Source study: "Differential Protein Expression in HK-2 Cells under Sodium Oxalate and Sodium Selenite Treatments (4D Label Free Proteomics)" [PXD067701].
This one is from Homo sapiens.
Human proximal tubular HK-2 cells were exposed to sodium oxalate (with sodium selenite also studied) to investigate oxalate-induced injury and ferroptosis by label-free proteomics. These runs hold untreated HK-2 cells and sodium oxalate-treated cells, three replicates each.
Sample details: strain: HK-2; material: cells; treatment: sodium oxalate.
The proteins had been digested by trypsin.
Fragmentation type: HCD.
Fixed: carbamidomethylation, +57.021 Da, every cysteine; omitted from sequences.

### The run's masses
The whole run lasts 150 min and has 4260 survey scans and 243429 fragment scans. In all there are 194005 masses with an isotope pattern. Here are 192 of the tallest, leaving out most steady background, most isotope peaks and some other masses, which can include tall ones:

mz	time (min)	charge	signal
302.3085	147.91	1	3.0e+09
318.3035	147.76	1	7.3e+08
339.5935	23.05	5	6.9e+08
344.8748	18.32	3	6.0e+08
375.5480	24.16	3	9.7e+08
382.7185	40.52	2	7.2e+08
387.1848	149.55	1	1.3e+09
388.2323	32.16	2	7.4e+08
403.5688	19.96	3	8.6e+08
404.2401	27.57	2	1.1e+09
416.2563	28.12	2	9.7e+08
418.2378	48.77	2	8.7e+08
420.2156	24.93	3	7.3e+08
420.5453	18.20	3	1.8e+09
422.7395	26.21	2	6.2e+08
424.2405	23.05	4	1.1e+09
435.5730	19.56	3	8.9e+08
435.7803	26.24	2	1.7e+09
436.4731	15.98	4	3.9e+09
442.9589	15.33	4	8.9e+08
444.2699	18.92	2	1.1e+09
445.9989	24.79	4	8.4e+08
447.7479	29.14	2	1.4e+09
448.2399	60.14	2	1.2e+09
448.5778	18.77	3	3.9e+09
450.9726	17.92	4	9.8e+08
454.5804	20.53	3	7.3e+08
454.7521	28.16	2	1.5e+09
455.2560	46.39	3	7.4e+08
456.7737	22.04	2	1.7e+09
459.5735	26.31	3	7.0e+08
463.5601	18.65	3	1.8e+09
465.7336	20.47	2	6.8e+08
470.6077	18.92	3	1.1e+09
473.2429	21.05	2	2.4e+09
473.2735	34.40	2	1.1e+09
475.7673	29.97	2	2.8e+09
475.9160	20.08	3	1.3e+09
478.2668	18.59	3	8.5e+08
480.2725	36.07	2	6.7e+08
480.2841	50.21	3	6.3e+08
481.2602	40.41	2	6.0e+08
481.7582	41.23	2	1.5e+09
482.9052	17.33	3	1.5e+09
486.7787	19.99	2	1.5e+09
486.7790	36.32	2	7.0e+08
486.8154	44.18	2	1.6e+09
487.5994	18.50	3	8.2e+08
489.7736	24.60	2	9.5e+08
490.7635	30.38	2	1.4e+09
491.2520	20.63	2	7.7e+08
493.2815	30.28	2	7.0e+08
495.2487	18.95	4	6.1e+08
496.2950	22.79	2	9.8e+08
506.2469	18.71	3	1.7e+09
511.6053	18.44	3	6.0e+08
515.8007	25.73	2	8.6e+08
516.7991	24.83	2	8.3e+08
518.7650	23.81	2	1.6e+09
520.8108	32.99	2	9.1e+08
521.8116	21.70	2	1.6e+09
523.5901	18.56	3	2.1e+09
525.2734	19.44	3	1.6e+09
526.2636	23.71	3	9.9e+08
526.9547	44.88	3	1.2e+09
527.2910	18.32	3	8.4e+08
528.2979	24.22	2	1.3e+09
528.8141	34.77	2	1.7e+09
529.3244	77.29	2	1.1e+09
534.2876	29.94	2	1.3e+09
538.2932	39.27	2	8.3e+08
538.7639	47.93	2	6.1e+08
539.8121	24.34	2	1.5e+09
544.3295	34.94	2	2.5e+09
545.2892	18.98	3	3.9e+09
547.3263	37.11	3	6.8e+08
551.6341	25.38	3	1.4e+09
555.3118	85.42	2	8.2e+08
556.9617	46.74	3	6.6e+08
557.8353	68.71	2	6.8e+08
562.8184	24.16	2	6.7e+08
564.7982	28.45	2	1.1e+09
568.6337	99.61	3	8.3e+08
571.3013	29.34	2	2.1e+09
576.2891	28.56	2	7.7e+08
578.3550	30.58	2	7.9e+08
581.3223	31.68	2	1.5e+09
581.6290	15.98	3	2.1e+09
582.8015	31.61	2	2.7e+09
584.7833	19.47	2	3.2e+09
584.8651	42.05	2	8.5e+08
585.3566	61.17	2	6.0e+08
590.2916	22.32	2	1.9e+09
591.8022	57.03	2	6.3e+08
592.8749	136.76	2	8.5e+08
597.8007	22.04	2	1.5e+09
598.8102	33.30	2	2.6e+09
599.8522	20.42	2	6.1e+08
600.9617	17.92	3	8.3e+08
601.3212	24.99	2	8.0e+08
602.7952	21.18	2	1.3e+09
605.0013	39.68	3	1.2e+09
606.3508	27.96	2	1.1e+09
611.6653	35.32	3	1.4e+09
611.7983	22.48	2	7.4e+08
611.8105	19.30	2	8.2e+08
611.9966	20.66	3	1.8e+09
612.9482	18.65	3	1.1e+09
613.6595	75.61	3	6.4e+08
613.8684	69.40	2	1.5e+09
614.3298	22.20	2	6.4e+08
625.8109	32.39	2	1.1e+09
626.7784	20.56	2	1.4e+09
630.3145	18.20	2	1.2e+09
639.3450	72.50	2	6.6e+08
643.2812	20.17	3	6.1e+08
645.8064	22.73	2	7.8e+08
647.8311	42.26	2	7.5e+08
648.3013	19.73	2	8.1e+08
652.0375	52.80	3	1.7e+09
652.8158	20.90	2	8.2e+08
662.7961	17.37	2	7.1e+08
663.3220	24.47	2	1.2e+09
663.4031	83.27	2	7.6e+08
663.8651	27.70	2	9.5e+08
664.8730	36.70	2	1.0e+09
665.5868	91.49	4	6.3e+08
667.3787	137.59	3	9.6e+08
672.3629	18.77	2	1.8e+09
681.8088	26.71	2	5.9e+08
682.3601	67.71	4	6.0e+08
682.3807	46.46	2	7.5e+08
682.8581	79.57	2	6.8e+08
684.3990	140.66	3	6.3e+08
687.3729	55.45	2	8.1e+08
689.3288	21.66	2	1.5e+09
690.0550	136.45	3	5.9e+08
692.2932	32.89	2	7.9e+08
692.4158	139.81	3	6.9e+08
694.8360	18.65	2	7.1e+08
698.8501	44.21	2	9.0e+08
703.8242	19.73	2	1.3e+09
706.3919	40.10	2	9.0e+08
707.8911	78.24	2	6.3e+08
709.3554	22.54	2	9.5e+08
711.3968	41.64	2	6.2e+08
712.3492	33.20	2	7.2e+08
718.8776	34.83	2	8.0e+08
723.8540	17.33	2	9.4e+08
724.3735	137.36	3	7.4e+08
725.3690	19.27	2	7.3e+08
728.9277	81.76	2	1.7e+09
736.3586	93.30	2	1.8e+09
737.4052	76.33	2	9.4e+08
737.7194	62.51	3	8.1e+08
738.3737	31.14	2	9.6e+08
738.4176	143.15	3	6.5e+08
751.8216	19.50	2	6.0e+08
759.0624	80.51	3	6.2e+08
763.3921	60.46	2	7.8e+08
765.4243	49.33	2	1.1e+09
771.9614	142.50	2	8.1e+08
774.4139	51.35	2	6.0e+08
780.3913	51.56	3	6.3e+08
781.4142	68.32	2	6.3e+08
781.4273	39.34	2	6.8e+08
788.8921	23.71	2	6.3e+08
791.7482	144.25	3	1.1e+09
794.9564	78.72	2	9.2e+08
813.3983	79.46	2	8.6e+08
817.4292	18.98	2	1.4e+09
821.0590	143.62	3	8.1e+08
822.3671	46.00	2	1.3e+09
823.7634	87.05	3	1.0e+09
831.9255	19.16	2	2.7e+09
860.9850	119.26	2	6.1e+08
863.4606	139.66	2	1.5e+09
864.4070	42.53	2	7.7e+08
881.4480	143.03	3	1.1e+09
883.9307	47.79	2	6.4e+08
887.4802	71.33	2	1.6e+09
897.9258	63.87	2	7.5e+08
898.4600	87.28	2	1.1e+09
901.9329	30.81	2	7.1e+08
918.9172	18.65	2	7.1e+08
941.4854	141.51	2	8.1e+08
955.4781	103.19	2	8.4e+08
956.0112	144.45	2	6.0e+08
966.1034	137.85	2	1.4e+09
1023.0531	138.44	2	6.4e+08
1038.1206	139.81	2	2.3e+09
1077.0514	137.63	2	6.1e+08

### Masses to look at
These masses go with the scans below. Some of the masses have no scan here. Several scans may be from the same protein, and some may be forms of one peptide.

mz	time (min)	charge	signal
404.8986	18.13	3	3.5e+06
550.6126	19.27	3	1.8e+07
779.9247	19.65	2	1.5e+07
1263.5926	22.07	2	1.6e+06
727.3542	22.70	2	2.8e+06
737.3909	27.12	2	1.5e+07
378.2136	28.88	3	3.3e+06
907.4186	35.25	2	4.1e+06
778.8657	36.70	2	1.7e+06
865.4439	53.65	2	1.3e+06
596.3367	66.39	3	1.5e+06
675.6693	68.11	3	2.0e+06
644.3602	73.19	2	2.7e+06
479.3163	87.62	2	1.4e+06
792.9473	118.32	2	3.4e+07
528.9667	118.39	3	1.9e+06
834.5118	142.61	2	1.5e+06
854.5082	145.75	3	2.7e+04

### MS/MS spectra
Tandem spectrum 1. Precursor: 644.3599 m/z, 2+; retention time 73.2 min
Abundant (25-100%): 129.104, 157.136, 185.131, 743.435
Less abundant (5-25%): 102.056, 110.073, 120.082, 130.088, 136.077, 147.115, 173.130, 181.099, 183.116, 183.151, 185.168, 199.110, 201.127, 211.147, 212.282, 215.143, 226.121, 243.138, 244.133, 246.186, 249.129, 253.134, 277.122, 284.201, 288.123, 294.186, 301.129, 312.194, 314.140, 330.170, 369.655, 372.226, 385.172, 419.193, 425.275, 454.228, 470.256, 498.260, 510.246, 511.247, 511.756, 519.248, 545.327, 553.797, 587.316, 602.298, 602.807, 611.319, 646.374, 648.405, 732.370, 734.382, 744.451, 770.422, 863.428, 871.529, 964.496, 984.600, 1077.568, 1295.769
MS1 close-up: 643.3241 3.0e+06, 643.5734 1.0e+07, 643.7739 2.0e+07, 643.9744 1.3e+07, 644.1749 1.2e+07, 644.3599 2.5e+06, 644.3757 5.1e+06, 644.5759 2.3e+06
Peaks accounted for:
m/z 587.32: y5
m/z 734.38: y6
m/z 863.43: y7
m/z 1077.57: y9
m/z 211.15: b2
m/z 425.28: b4
m/z 770.42: b7-18
m/z 183.15: a2
m/z 102.06: imm(E)
m/z 120.08: imm(F)
ID: LPITEFSDIPR, likely, 65%
Source protein: Lamina-associated polypeptide 2, isoforms beta/gamma (TMPO, P42167), if the peptide is right

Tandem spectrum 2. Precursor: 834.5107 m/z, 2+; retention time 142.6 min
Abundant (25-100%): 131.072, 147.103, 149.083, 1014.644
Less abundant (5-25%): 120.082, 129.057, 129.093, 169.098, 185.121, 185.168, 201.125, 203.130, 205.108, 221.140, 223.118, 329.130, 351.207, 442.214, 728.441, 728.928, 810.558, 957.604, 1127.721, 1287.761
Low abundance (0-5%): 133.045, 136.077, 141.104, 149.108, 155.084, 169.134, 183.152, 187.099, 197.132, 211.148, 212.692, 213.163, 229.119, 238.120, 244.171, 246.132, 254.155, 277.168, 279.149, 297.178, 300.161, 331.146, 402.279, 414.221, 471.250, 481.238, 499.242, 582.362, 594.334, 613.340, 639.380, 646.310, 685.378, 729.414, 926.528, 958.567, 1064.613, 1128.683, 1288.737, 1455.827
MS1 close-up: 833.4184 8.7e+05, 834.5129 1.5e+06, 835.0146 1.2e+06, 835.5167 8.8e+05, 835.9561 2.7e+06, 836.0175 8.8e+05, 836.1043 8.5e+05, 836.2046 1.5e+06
Peaks accounted for:
m/z 402.28: y4
m/z 810.56: y8
m/z 957.60: y9
m/z 1014.64: y10
m/z 1127.72: y11
m/z 1287.76: y12
m/z 1455.83: y14
m/z 728.44: y14^2+
m/z 213.16: b2
m/z 201.13: y2-17
m/z 185.17: a2
m/z 120.08: imm(F)
m/z 133.05: imm(C(cam))
ID: LVPACIGFPVLVALAK, likely, 75%
Source protein: Signal peptide peptidase (HM13, Q8TCT9), if the peptide is right

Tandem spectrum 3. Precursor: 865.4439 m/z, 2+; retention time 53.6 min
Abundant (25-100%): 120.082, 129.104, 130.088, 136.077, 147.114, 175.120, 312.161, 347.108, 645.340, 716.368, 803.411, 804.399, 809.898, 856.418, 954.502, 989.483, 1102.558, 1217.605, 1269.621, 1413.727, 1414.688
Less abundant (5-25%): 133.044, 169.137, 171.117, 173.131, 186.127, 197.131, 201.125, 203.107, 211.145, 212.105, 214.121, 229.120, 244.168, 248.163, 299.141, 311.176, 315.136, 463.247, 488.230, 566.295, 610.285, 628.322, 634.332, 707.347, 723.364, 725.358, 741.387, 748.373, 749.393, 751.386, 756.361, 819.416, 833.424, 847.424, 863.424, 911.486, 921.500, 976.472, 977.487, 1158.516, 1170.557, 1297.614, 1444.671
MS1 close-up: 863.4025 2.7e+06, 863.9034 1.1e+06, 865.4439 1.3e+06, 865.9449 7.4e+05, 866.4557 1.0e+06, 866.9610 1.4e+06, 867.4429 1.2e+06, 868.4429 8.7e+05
Peaks accounted for:
m/z 175.12: y1
m/z 645.34: y6
m/z 716.37: y7
m/z 803.41: y8
m/z 989.48: y9
m/z 1102.56: y10
m/z 1217.61: y11
m/z 1413.73: y13
m/z 707.35: y13^2+
m/z 203.11: b2
m/z 741.39: b7
m/z 1269.62: b12
m/z 628.32: y6-17
m/z 299.14: b3-18
m/z 610.29: b6-18
m/z 723.36: b7-18
m/z 856.42: p-18^2+
m/z 311.18: int. NPV
ID: TTNPVDLWSAPSSQAR, confident, 99%
Source protein: NPC intracellular cholesterol transporter 1 (NPC1, O15118)

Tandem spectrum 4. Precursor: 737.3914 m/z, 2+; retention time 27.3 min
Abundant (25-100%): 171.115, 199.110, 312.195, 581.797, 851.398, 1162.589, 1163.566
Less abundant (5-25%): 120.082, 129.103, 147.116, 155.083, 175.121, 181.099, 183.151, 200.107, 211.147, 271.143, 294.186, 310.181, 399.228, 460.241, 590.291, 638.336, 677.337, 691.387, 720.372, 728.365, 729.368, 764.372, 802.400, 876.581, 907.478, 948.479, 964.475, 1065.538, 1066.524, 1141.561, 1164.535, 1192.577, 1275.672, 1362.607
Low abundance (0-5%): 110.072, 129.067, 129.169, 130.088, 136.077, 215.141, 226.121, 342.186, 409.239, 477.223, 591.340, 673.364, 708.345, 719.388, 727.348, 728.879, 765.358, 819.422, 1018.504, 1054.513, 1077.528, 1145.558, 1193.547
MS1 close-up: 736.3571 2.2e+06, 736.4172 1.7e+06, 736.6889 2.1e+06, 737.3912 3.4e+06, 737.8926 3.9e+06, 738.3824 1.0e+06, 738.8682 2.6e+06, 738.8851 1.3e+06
Peaks accounted for:
m/z 175.12: y1
m/z 590.29: y5
m/z 677.34: y6
m/z 764.37: y7
m/z 851.40: y8
m/z 964.48: y9
m/z 1065.54: y10
m/z 1162.59: y11
m/z 581.80: y11^2+
m/z 1275.67: y12
m/z 638.34: y12^2+
m/z 199.11: b2
m/z 312.20: b3
m/z 1145.56: y11-17
m/z 181.10: b2-18
m/z 294.19: b3-18
m/z 171.12: a2
m/z 728.88: p-17^2+
m/z 183.15: int. PL-28
m/z 211.15: int. PL
m/z 215.14: int. TI
m/z 399.23: int. PTIS
ID: TPLPTISSSAENTR, confident, 99%
Source protein: Lamina-associated polypeptide 2, isoforms beta/gamma (TMPO, P42167)

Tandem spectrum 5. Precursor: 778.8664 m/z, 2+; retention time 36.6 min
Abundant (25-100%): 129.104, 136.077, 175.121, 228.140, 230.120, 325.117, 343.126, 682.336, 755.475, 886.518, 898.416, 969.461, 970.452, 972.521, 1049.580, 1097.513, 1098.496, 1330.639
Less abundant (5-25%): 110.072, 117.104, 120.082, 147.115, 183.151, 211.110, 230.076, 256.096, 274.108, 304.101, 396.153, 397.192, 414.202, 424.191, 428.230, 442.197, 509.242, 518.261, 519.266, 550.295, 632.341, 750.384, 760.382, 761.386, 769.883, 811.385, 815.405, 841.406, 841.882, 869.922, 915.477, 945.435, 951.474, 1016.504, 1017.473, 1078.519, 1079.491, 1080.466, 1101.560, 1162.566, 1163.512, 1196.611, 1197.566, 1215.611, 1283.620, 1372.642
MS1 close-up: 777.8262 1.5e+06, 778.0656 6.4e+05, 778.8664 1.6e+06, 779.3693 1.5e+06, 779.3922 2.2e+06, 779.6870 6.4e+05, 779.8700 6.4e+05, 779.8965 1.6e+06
Peaks accounted for:
m/z 175.12: y1
m/z 682.34: y5
m/z 811.39: y6
m/z 898.42: y7
m/z 969.46: y8
m/z 1097.51: y9
m/z 1283.62: y11
m/z 274.11: b3
m/z 1079.49: y9-18
m/z 256.10: b3-18
m/z 343.13: b4-18
m/z 442.20: b5-18
m/z 120.08: imm(F)
ID: DGTSVQASESCLFR, confident, 99%
Source protein: NPC intracellular cholesterol transporter 1 (NPC1, O15118)

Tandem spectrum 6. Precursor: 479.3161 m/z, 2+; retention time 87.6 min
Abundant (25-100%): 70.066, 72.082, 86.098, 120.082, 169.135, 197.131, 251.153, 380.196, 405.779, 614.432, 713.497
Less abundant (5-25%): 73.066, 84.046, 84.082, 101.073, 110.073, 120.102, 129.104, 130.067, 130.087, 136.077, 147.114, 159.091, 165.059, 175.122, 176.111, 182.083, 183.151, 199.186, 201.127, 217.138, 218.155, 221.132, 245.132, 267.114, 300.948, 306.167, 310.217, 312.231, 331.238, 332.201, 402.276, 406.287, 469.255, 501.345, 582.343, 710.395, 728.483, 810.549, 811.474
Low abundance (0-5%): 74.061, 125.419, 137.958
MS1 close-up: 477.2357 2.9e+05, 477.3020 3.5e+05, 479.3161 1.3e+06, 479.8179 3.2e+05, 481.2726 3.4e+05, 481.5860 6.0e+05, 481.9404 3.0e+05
Peaks accounted for:
m/z 147.11: y1
m/z 218.16: y2
m/z 331.24: y3
m/z 402.28: y4
m/z 501.35: y5
m/z 614.43: y6
m/z 713.50: y7
m/z 810.55: y8
m/z 405.78: y8^2+
m/z 245.13: b2
m/z 129.10: y1-18
m/z 130.09: y1-17
m/z 201.13: y2-17
m/z 217.14: a2
m/z 169.14: int. PV-28
m/z 197.13: int. PV
m/z 310.22: int. PVL
m/z 312.23: int. VLV
m/z 70.07: imm(P)
m/z 72.08: imm(V)
m/z 84.08: imm(K-17)
m/z 86.10: imm(L/I)
m/z 120.08: imm(F)
ID: FPVLVALAK, confident, 99%
Source protein: Signal peptide peptidase (HM13, Q8TCT9)

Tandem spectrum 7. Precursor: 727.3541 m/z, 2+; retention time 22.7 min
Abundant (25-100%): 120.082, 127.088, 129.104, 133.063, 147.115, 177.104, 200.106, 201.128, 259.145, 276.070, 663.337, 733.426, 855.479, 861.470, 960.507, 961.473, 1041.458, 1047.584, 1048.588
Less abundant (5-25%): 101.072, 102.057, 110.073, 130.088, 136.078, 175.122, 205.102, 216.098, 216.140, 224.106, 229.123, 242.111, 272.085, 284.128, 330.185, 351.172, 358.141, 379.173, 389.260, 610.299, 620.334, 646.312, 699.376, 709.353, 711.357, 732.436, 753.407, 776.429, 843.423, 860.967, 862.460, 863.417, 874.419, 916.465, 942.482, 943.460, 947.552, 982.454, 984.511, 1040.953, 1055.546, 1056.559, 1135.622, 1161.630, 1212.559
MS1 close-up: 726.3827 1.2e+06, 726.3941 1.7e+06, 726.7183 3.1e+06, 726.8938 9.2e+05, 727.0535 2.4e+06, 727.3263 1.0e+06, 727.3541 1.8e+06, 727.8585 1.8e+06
Peaks accounted for:
m/z 147.12: y1
m/z 982.45: y9
m/z 1212.56: y11
m/z 129.10: y1-18
m/z 130.09: y1-17
m/z 101.07: a2
m/z 102.06: imm(E)
ID: AGITETEWTSGSSK, unlikely, 35% or APCAHGGSCRPRK, unlikely, 15%
The fragments do not clearly separate these candidates.
Source protein: Lamina-associated polypeptide 2, isoforms beta/gamma (TMPO, P42167), if the peptide is right

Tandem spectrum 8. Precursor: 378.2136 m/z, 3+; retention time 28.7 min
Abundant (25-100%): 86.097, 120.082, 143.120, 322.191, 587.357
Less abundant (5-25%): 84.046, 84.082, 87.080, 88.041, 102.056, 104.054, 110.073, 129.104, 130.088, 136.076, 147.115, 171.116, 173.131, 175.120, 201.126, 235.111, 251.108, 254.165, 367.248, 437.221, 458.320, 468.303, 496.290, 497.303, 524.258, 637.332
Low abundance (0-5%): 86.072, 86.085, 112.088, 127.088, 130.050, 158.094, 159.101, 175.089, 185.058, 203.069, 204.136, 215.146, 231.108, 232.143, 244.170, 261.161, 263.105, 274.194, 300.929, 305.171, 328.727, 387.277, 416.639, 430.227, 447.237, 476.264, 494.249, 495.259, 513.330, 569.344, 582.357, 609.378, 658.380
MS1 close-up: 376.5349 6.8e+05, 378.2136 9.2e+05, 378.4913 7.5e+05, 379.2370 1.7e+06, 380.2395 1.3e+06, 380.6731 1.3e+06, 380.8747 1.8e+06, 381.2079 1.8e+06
Peaks accounted for:
m/z 175.12: y1
m/z 322.19: y2
m/z 437.22: y3
m/z 524.26: y4
m/z 637.33: y5
m/z 254.17: b2
m/z 367.25: b3
m/z 496.29: b4
m/z 609.38: b5
m/z 158.09: y1-17
m/z 84.05: imm(E-18)
m/z 86.10: imm(L/I)
m/z 88.04: imm(D)
m/z 102.06: imm(E)
m/z 112.09: imm(R-17)
m/z 120.08: imm(F)
ID: RPLELSDFR, confident, 99%
Source protein: Lamina-associated polypeptide 2, isoforms beta/gamma (TMPO, P42167)

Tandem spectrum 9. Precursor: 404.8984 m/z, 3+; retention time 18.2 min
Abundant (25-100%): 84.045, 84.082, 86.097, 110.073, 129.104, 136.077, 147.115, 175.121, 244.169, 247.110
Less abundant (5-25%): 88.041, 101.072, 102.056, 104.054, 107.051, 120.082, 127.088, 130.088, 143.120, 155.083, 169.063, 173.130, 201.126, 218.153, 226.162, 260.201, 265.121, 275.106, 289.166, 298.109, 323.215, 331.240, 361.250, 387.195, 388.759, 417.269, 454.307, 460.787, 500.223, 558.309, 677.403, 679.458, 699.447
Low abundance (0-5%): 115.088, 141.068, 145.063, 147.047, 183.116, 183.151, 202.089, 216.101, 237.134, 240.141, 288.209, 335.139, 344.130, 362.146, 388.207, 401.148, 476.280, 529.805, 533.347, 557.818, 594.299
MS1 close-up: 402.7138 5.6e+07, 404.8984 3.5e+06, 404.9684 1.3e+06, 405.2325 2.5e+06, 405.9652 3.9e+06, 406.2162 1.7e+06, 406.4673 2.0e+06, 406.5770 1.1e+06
Peaks accounted for:
m/z 147.12: y1
m/z 244.17: y2
m/z 454.31: y4
m/z 679.46: y6
m/z 388.76: y7^2+
m/z 417.27: y8^2+
m/z 460.79: y9^2+
m/z 129.10: y1-18
m/z 130.09: y1-17
m/z 275.11: b2-18
m/z 102.06: a1
m/z 265.12: a2
m/z 127.09: int. GP-28
m/z 145.06: int. SG
m/z 155.08: int. GP
m/z 533.35: int. PPKPL
m/z 84.05: imm(E-18)
m/z 84.08: imm(K-17)
m/z 86.10: imm(L/I)
m/z 136.08: imm(Y)
ID: EYSGPPKPLPK, confident, 99%
Source protein: NPC intracellular cholesterol transporter 1 (NPC1, O15118)

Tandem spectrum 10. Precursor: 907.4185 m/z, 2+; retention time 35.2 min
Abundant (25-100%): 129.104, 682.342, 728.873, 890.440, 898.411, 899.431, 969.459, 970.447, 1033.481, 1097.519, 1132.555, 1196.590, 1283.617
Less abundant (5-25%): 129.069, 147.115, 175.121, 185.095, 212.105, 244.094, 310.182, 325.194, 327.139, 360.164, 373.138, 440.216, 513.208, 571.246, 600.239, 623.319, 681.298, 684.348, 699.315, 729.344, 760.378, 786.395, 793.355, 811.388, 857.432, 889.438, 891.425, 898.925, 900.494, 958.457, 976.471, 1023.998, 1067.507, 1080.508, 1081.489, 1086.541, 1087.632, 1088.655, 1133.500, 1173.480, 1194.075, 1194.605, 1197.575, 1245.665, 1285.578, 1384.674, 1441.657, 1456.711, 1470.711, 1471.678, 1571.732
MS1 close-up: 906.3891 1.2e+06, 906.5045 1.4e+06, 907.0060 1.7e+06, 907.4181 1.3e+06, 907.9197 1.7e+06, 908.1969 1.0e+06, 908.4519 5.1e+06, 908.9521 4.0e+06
Compared with scan 5, the neutral mass is about 257.10 Da heavier. Recurring here: scan 5's y1, y5, y6, y7, y8, y9 and y11.
Peaks accounted for:
m/z 175.12: y1
m/z 682.34: y5
m/z 811.39: y6
m/z 898.41: y7
m/z 969.46: y8
m/z 1097.52: y9
m/z 1196.59: y10
m/z 1283.62: y11
m/z 1384.67: y12
m/z 129.07: b2
m/z 373.14: b4
m/z 1080.51: y9-17
m/z 513.21: b6-18
m/z 600.24: b7-18
m/z 699.32: b8-18
ID: GAEDGTSVQASESCLFR, confident, 99%
Source protein: NPC intracellular cholesterol transporter 1 (NPC1, O15118)

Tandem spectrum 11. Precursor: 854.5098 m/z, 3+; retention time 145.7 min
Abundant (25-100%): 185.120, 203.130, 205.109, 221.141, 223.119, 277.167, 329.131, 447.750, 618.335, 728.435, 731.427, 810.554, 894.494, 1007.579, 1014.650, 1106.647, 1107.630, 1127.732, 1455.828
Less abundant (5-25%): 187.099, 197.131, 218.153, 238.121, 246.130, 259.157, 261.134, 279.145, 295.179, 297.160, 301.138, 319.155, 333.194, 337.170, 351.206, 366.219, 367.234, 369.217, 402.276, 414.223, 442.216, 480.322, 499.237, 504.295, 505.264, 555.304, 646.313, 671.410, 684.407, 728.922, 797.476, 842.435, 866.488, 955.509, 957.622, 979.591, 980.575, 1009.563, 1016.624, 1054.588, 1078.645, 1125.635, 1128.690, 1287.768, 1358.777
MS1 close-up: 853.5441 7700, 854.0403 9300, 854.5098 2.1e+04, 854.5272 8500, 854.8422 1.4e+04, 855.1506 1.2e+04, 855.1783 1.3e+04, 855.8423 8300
Relative to scan 6, this peptide measures about 1603.89 Da heavier. Recurring here: that scan's y2, y4 and y8.
Peaks accounted for:
m/z 218.15: y2
m/z 402.28: y4
m/z 810.55: y8
m/z 957.62: y9
m/z 1014.65: y10
m/z 1127.73: y11
m/z 1287.77: y12
m/z 728.44: y14^2+
m/z 337.17: b3
m/z 505.26: b5
m/z 618.34: b6
m/z 731.43: b7
m/z 366.22: b7^2+
m/z 894.49: b8
m/z 447.75: b8^2+
m/z 1007.58: b9
m/z 504.30: b9^2+
m/z 1106.65: b10
m/z 319.16: b3-18
m/z 1107.63: b21-17^2+
m/z 979.59: a9
m/z 197.13: int. VP
m/z 297.16: int. AQP
m/z 329.13: int. PAC
m/z 442.22: int. PACI
m/z 480.32: int. PVLVA
m/z 499.24: int. PACIG
m/z 646.31: int. PACIGF
ID: HAQPALLYLVPACIGFPVLVALAK, confident, 99%
Source protein: Signal peptide peptidase (HM13, Q8TCT9)

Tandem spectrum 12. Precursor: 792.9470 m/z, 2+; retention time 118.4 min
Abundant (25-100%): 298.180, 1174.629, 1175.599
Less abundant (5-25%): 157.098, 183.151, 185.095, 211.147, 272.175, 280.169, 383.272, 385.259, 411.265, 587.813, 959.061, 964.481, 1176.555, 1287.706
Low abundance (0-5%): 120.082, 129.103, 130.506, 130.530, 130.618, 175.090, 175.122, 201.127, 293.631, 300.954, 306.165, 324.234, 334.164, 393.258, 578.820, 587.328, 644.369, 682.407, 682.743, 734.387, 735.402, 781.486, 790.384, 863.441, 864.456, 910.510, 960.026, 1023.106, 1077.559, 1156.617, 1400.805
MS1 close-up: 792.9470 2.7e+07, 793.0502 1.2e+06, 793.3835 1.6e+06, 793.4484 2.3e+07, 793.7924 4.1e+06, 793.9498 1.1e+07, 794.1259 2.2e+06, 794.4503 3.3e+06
Peaks accounted for:
m/z 175.12: y1
m/z 272.18: y2
m/z 385.26: y3
m/z 587.33: y5
m/z 734.39: y6
m/z 863.44: y7
m/z 964.48: y8
m/z 1077.56: y9
m/z 1174.63: y10
m/z 587.81: y10^2+
m/z 1287.71: y11
m/z 644.37: y11^2+
m/z 1400.81: y12
m/z 185.10: b2
m/z 298.18: b3
m/z 411.27: b4
m/z 1156.62: y10-18
m/z 578.82: y10-18^2+
m/z 280.17: b3-18
m/z 393.26: b4-18
m/z 157.10: a2
m/z 383.27: a4
m/z 183.15: int. PI-28
m/z 211.15: int. PI
m/z 324.23: int. PIL
m/z 120.08: imm(F)
ID: SPILPITEFSDIPR, confident, 99%
Source protein: Lamina-associated polypeptide 2, isoforms beta/gamma (TMPO, P42167)

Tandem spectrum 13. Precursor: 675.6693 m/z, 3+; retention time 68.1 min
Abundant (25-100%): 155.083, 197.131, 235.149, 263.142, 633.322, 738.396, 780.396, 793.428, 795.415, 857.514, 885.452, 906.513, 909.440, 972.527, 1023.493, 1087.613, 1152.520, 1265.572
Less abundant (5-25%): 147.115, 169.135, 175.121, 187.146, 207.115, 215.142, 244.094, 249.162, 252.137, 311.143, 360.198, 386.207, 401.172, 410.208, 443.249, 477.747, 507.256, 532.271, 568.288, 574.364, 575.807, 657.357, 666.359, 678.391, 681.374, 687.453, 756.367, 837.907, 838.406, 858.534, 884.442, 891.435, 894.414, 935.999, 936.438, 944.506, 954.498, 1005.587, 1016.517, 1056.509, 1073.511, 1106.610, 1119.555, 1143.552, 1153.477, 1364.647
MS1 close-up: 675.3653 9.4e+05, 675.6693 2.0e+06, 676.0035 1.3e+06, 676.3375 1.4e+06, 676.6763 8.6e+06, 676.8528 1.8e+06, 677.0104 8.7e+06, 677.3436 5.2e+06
Peaks accounted for:
m/z 147.12: y1
m/z 1265.57: y11
m/z 1364.65: y12
m/z 756.37: y13^2+
m/z 155.08: b2
m/z 252.14: b3
ID: GPPVYFVLEEGHDYTSSK, likely, 80%
Source protein: NPC intracellular cholesterol transporter 1 (NPC1, O15118), if the peptide is right

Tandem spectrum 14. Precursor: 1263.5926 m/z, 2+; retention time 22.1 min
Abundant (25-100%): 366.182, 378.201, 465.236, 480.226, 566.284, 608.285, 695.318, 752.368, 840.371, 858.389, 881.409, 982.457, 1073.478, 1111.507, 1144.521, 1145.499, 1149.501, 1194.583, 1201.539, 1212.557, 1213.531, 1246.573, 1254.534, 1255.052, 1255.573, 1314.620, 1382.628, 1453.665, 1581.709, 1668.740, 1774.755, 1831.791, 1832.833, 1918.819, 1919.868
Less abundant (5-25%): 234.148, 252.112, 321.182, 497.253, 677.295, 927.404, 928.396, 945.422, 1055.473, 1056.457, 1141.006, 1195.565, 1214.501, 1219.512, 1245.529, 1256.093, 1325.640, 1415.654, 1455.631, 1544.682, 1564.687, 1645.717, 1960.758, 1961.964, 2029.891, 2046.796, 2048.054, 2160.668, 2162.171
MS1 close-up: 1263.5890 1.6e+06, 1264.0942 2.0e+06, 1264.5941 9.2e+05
Peaks accounted for:
m/z 234.15: y2
m/z 321.18: y3
m/z 378.20: y4
m/z 465.24: y5
m/z 566.28: y6
m/z 752.37: y7
m/z 881.41: y8
m/z 982.46: y9
m/z 1111.51: y10
m/z 1212.56: y11
m/z 1325.64: y12
m/z 1382.63: y13
m/z 1453.67: y14
m/z 1149.50: y21^2+
m/z 366.18: b3
m/z 480.23: b4
m/z 608.29: b5
m/z 695.32: b6
m/z 858.39: b7
m/z 945.42: b8
m/z 1073.48: b9
m/z 1144.52: b10
m/z 1201.54: b11
m/z 1314.62: b12
m/z 1415.65: b13
m/z 1544.68: b14
m/z 1564.69: y15-17
m/z 2029.89: y19-17
m/z 1141.01: y21-17^2+
m/z 677.30: b6-18
m/z 840.37: b7-18
m/z 927.40: b8-18
m/z 928.40: b8-17
m/z 1055.47: b9-18
m/z 1056.46: b9-17
m/z 1255.05: p-17^2+
m/z 252.11: int. HN
ID: VEHNQSYSQAGITETEWTSGSSK, confident, 99%
Source protein: Lamina-associated polypeptide 2, isoforms beta/gamma (TMPO, P42167)

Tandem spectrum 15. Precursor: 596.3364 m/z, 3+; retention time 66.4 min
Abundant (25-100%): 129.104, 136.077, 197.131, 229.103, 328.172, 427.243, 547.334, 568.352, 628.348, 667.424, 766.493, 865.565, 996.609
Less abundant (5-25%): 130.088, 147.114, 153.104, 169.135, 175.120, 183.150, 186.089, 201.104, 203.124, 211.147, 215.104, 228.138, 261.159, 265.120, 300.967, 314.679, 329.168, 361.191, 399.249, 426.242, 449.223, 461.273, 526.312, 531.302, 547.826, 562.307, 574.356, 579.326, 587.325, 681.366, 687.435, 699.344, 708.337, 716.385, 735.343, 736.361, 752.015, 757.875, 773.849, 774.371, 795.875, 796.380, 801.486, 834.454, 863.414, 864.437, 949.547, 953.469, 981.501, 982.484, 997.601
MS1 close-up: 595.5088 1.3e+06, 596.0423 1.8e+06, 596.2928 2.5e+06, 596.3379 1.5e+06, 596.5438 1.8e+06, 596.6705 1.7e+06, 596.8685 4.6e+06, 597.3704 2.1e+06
Peaks accounted for:
m/z 147.11: y1
m/z 574.36: y5
m/z 687.44: y6
m/z 949.55: y8
m/z 579.33: b5
m/z 953.47: b9
m/z 129.10: y1-18
m/z 130.09: y1-17
m/z 716.39: y13-18^2+
m/z 562.31: b5-17
ID: HTVLQTSADFIDALKK, likely, 65%
Source protein: NPC intracellular cholesterol transporter 1 (NPC1, O15118), if the peptide is right

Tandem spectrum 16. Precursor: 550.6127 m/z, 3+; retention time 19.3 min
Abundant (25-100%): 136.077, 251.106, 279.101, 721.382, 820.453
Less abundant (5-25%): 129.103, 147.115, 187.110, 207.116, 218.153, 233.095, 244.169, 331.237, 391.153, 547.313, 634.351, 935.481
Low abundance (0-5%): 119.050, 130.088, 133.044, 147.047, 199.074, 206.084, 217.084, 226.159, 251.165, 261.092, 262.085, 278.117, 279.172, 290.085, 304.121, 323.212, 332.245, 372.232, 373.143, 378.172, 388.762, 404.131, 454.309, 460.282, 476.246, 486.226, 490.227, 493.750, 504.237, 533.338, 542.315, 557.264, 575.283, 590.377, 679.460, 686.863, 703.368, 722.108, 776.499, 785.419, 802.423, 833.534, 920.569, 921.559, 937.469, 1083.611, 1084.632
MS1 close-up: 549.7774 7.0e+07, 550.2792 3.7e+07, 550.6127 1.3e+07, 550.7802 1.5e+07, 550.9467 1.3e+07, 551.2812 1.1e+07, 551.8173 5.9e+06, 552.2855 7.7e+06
Compared with scan 9, the neutral mass is about 437.14 Da heavier. Shared peaks include that scan's y1, y2, y4, y6 and y7^2+.
Peaks accounted for:
m/z 147.12: y1
m/z 244.17: y2
m/z 454.31: y4
m/z 679.46: y6
m/z 388.76: y7^2+
m/z 833.53: y8
m/z 920.57: y9
m/z 542.32: y10^2+
m/z 686.86: y12^2+
m/z 278.12: b2
m/z 129.10: y1-18
m/z 130.09: y1-17
m/z 226.16: y2-18
m/z 261.09: b2-17
m/z 323.21: int. PPK
m/z 404.13: int. NCE
m/z 133.04: imm(C(cam))
m/z 136.08: imm(Y)
ID: YNCEYSGPPKPLPK, confident, 99%
Source protein: NPC intracellular cholesterol transporter 1 (NPC1, O15118)

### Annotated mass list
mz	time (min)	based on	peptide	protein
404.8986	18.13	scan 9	EYSGPPKPLPK	NPC1
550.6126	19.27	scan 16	YNCEYSGPPKPLPK	NPC1
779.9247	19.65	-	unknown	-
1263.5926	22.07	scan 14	VEHNQSYSQAGITETEWTSGSSK	TMPO
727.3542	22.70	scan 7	AGITETEWTSGSSK (only a guess)	TMPO, if the peptide is right
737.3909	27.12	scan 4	TPLPTISSSAENTR	TMPO
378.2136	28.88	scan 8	RPLELSDFR	TMPO
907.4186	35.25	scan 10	GAEDGTSVQASESCLFR	NPC1
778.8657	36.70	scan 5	DGTSVQASESCLFR	NPC1
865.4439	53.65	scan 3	TTNPVDLWSAPSSQAR	NPC1
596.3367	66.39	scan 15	HTVLQTSADFIDALKK (uncertain)	NPC1, if the peptide is right
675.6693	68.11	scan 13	GPPVYFVLEEGHDYTSSK (uncertain)	NPC1, if the peptide is right
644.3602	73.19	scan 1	LPITEFSDIPR (uncertain)	TMPO, if the peptide is right
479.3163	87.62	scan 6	FPVLVALAK	HM13
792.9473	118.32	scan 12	SPILPITEFSDIPR	TMPO
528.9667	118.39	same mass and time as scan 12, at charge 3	SPILPITEFSDIPR	TMPO
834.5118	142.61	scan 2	LVPACIGFPVLVALAK (uncertain)	HM13, if the peptide is right
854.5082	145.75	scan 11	HAQPALLYLVPACIGFPVLVALAK	HM13

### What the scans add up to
- Scans 3, 5, 9, 10 and 16: 5 peptides of NPC intracellular cholesterol transporter 1 (NPC1, O15118). These scans cover residues 40-53, 374-389 and 803-819 of its 1278 residues. Scans 13 and 15 may belong here too.
- Scans 4, 8, 12 and 14: 4 peptides of Lamina-associated polypeptide 2, isoforms beta/gamma (TMPO, P42167). These scans cover residues 160-173, 217-239, 306-319 and 373-381 of its 454 residues. Scans 1 and 7 may belong here too.
- Scans 6 and 11: 2 peptides of Signal peptide peptidase (HM13, Q8TCT9). These scans cover residues 314-337 of its 377 residues. Scan 2 may belong here too.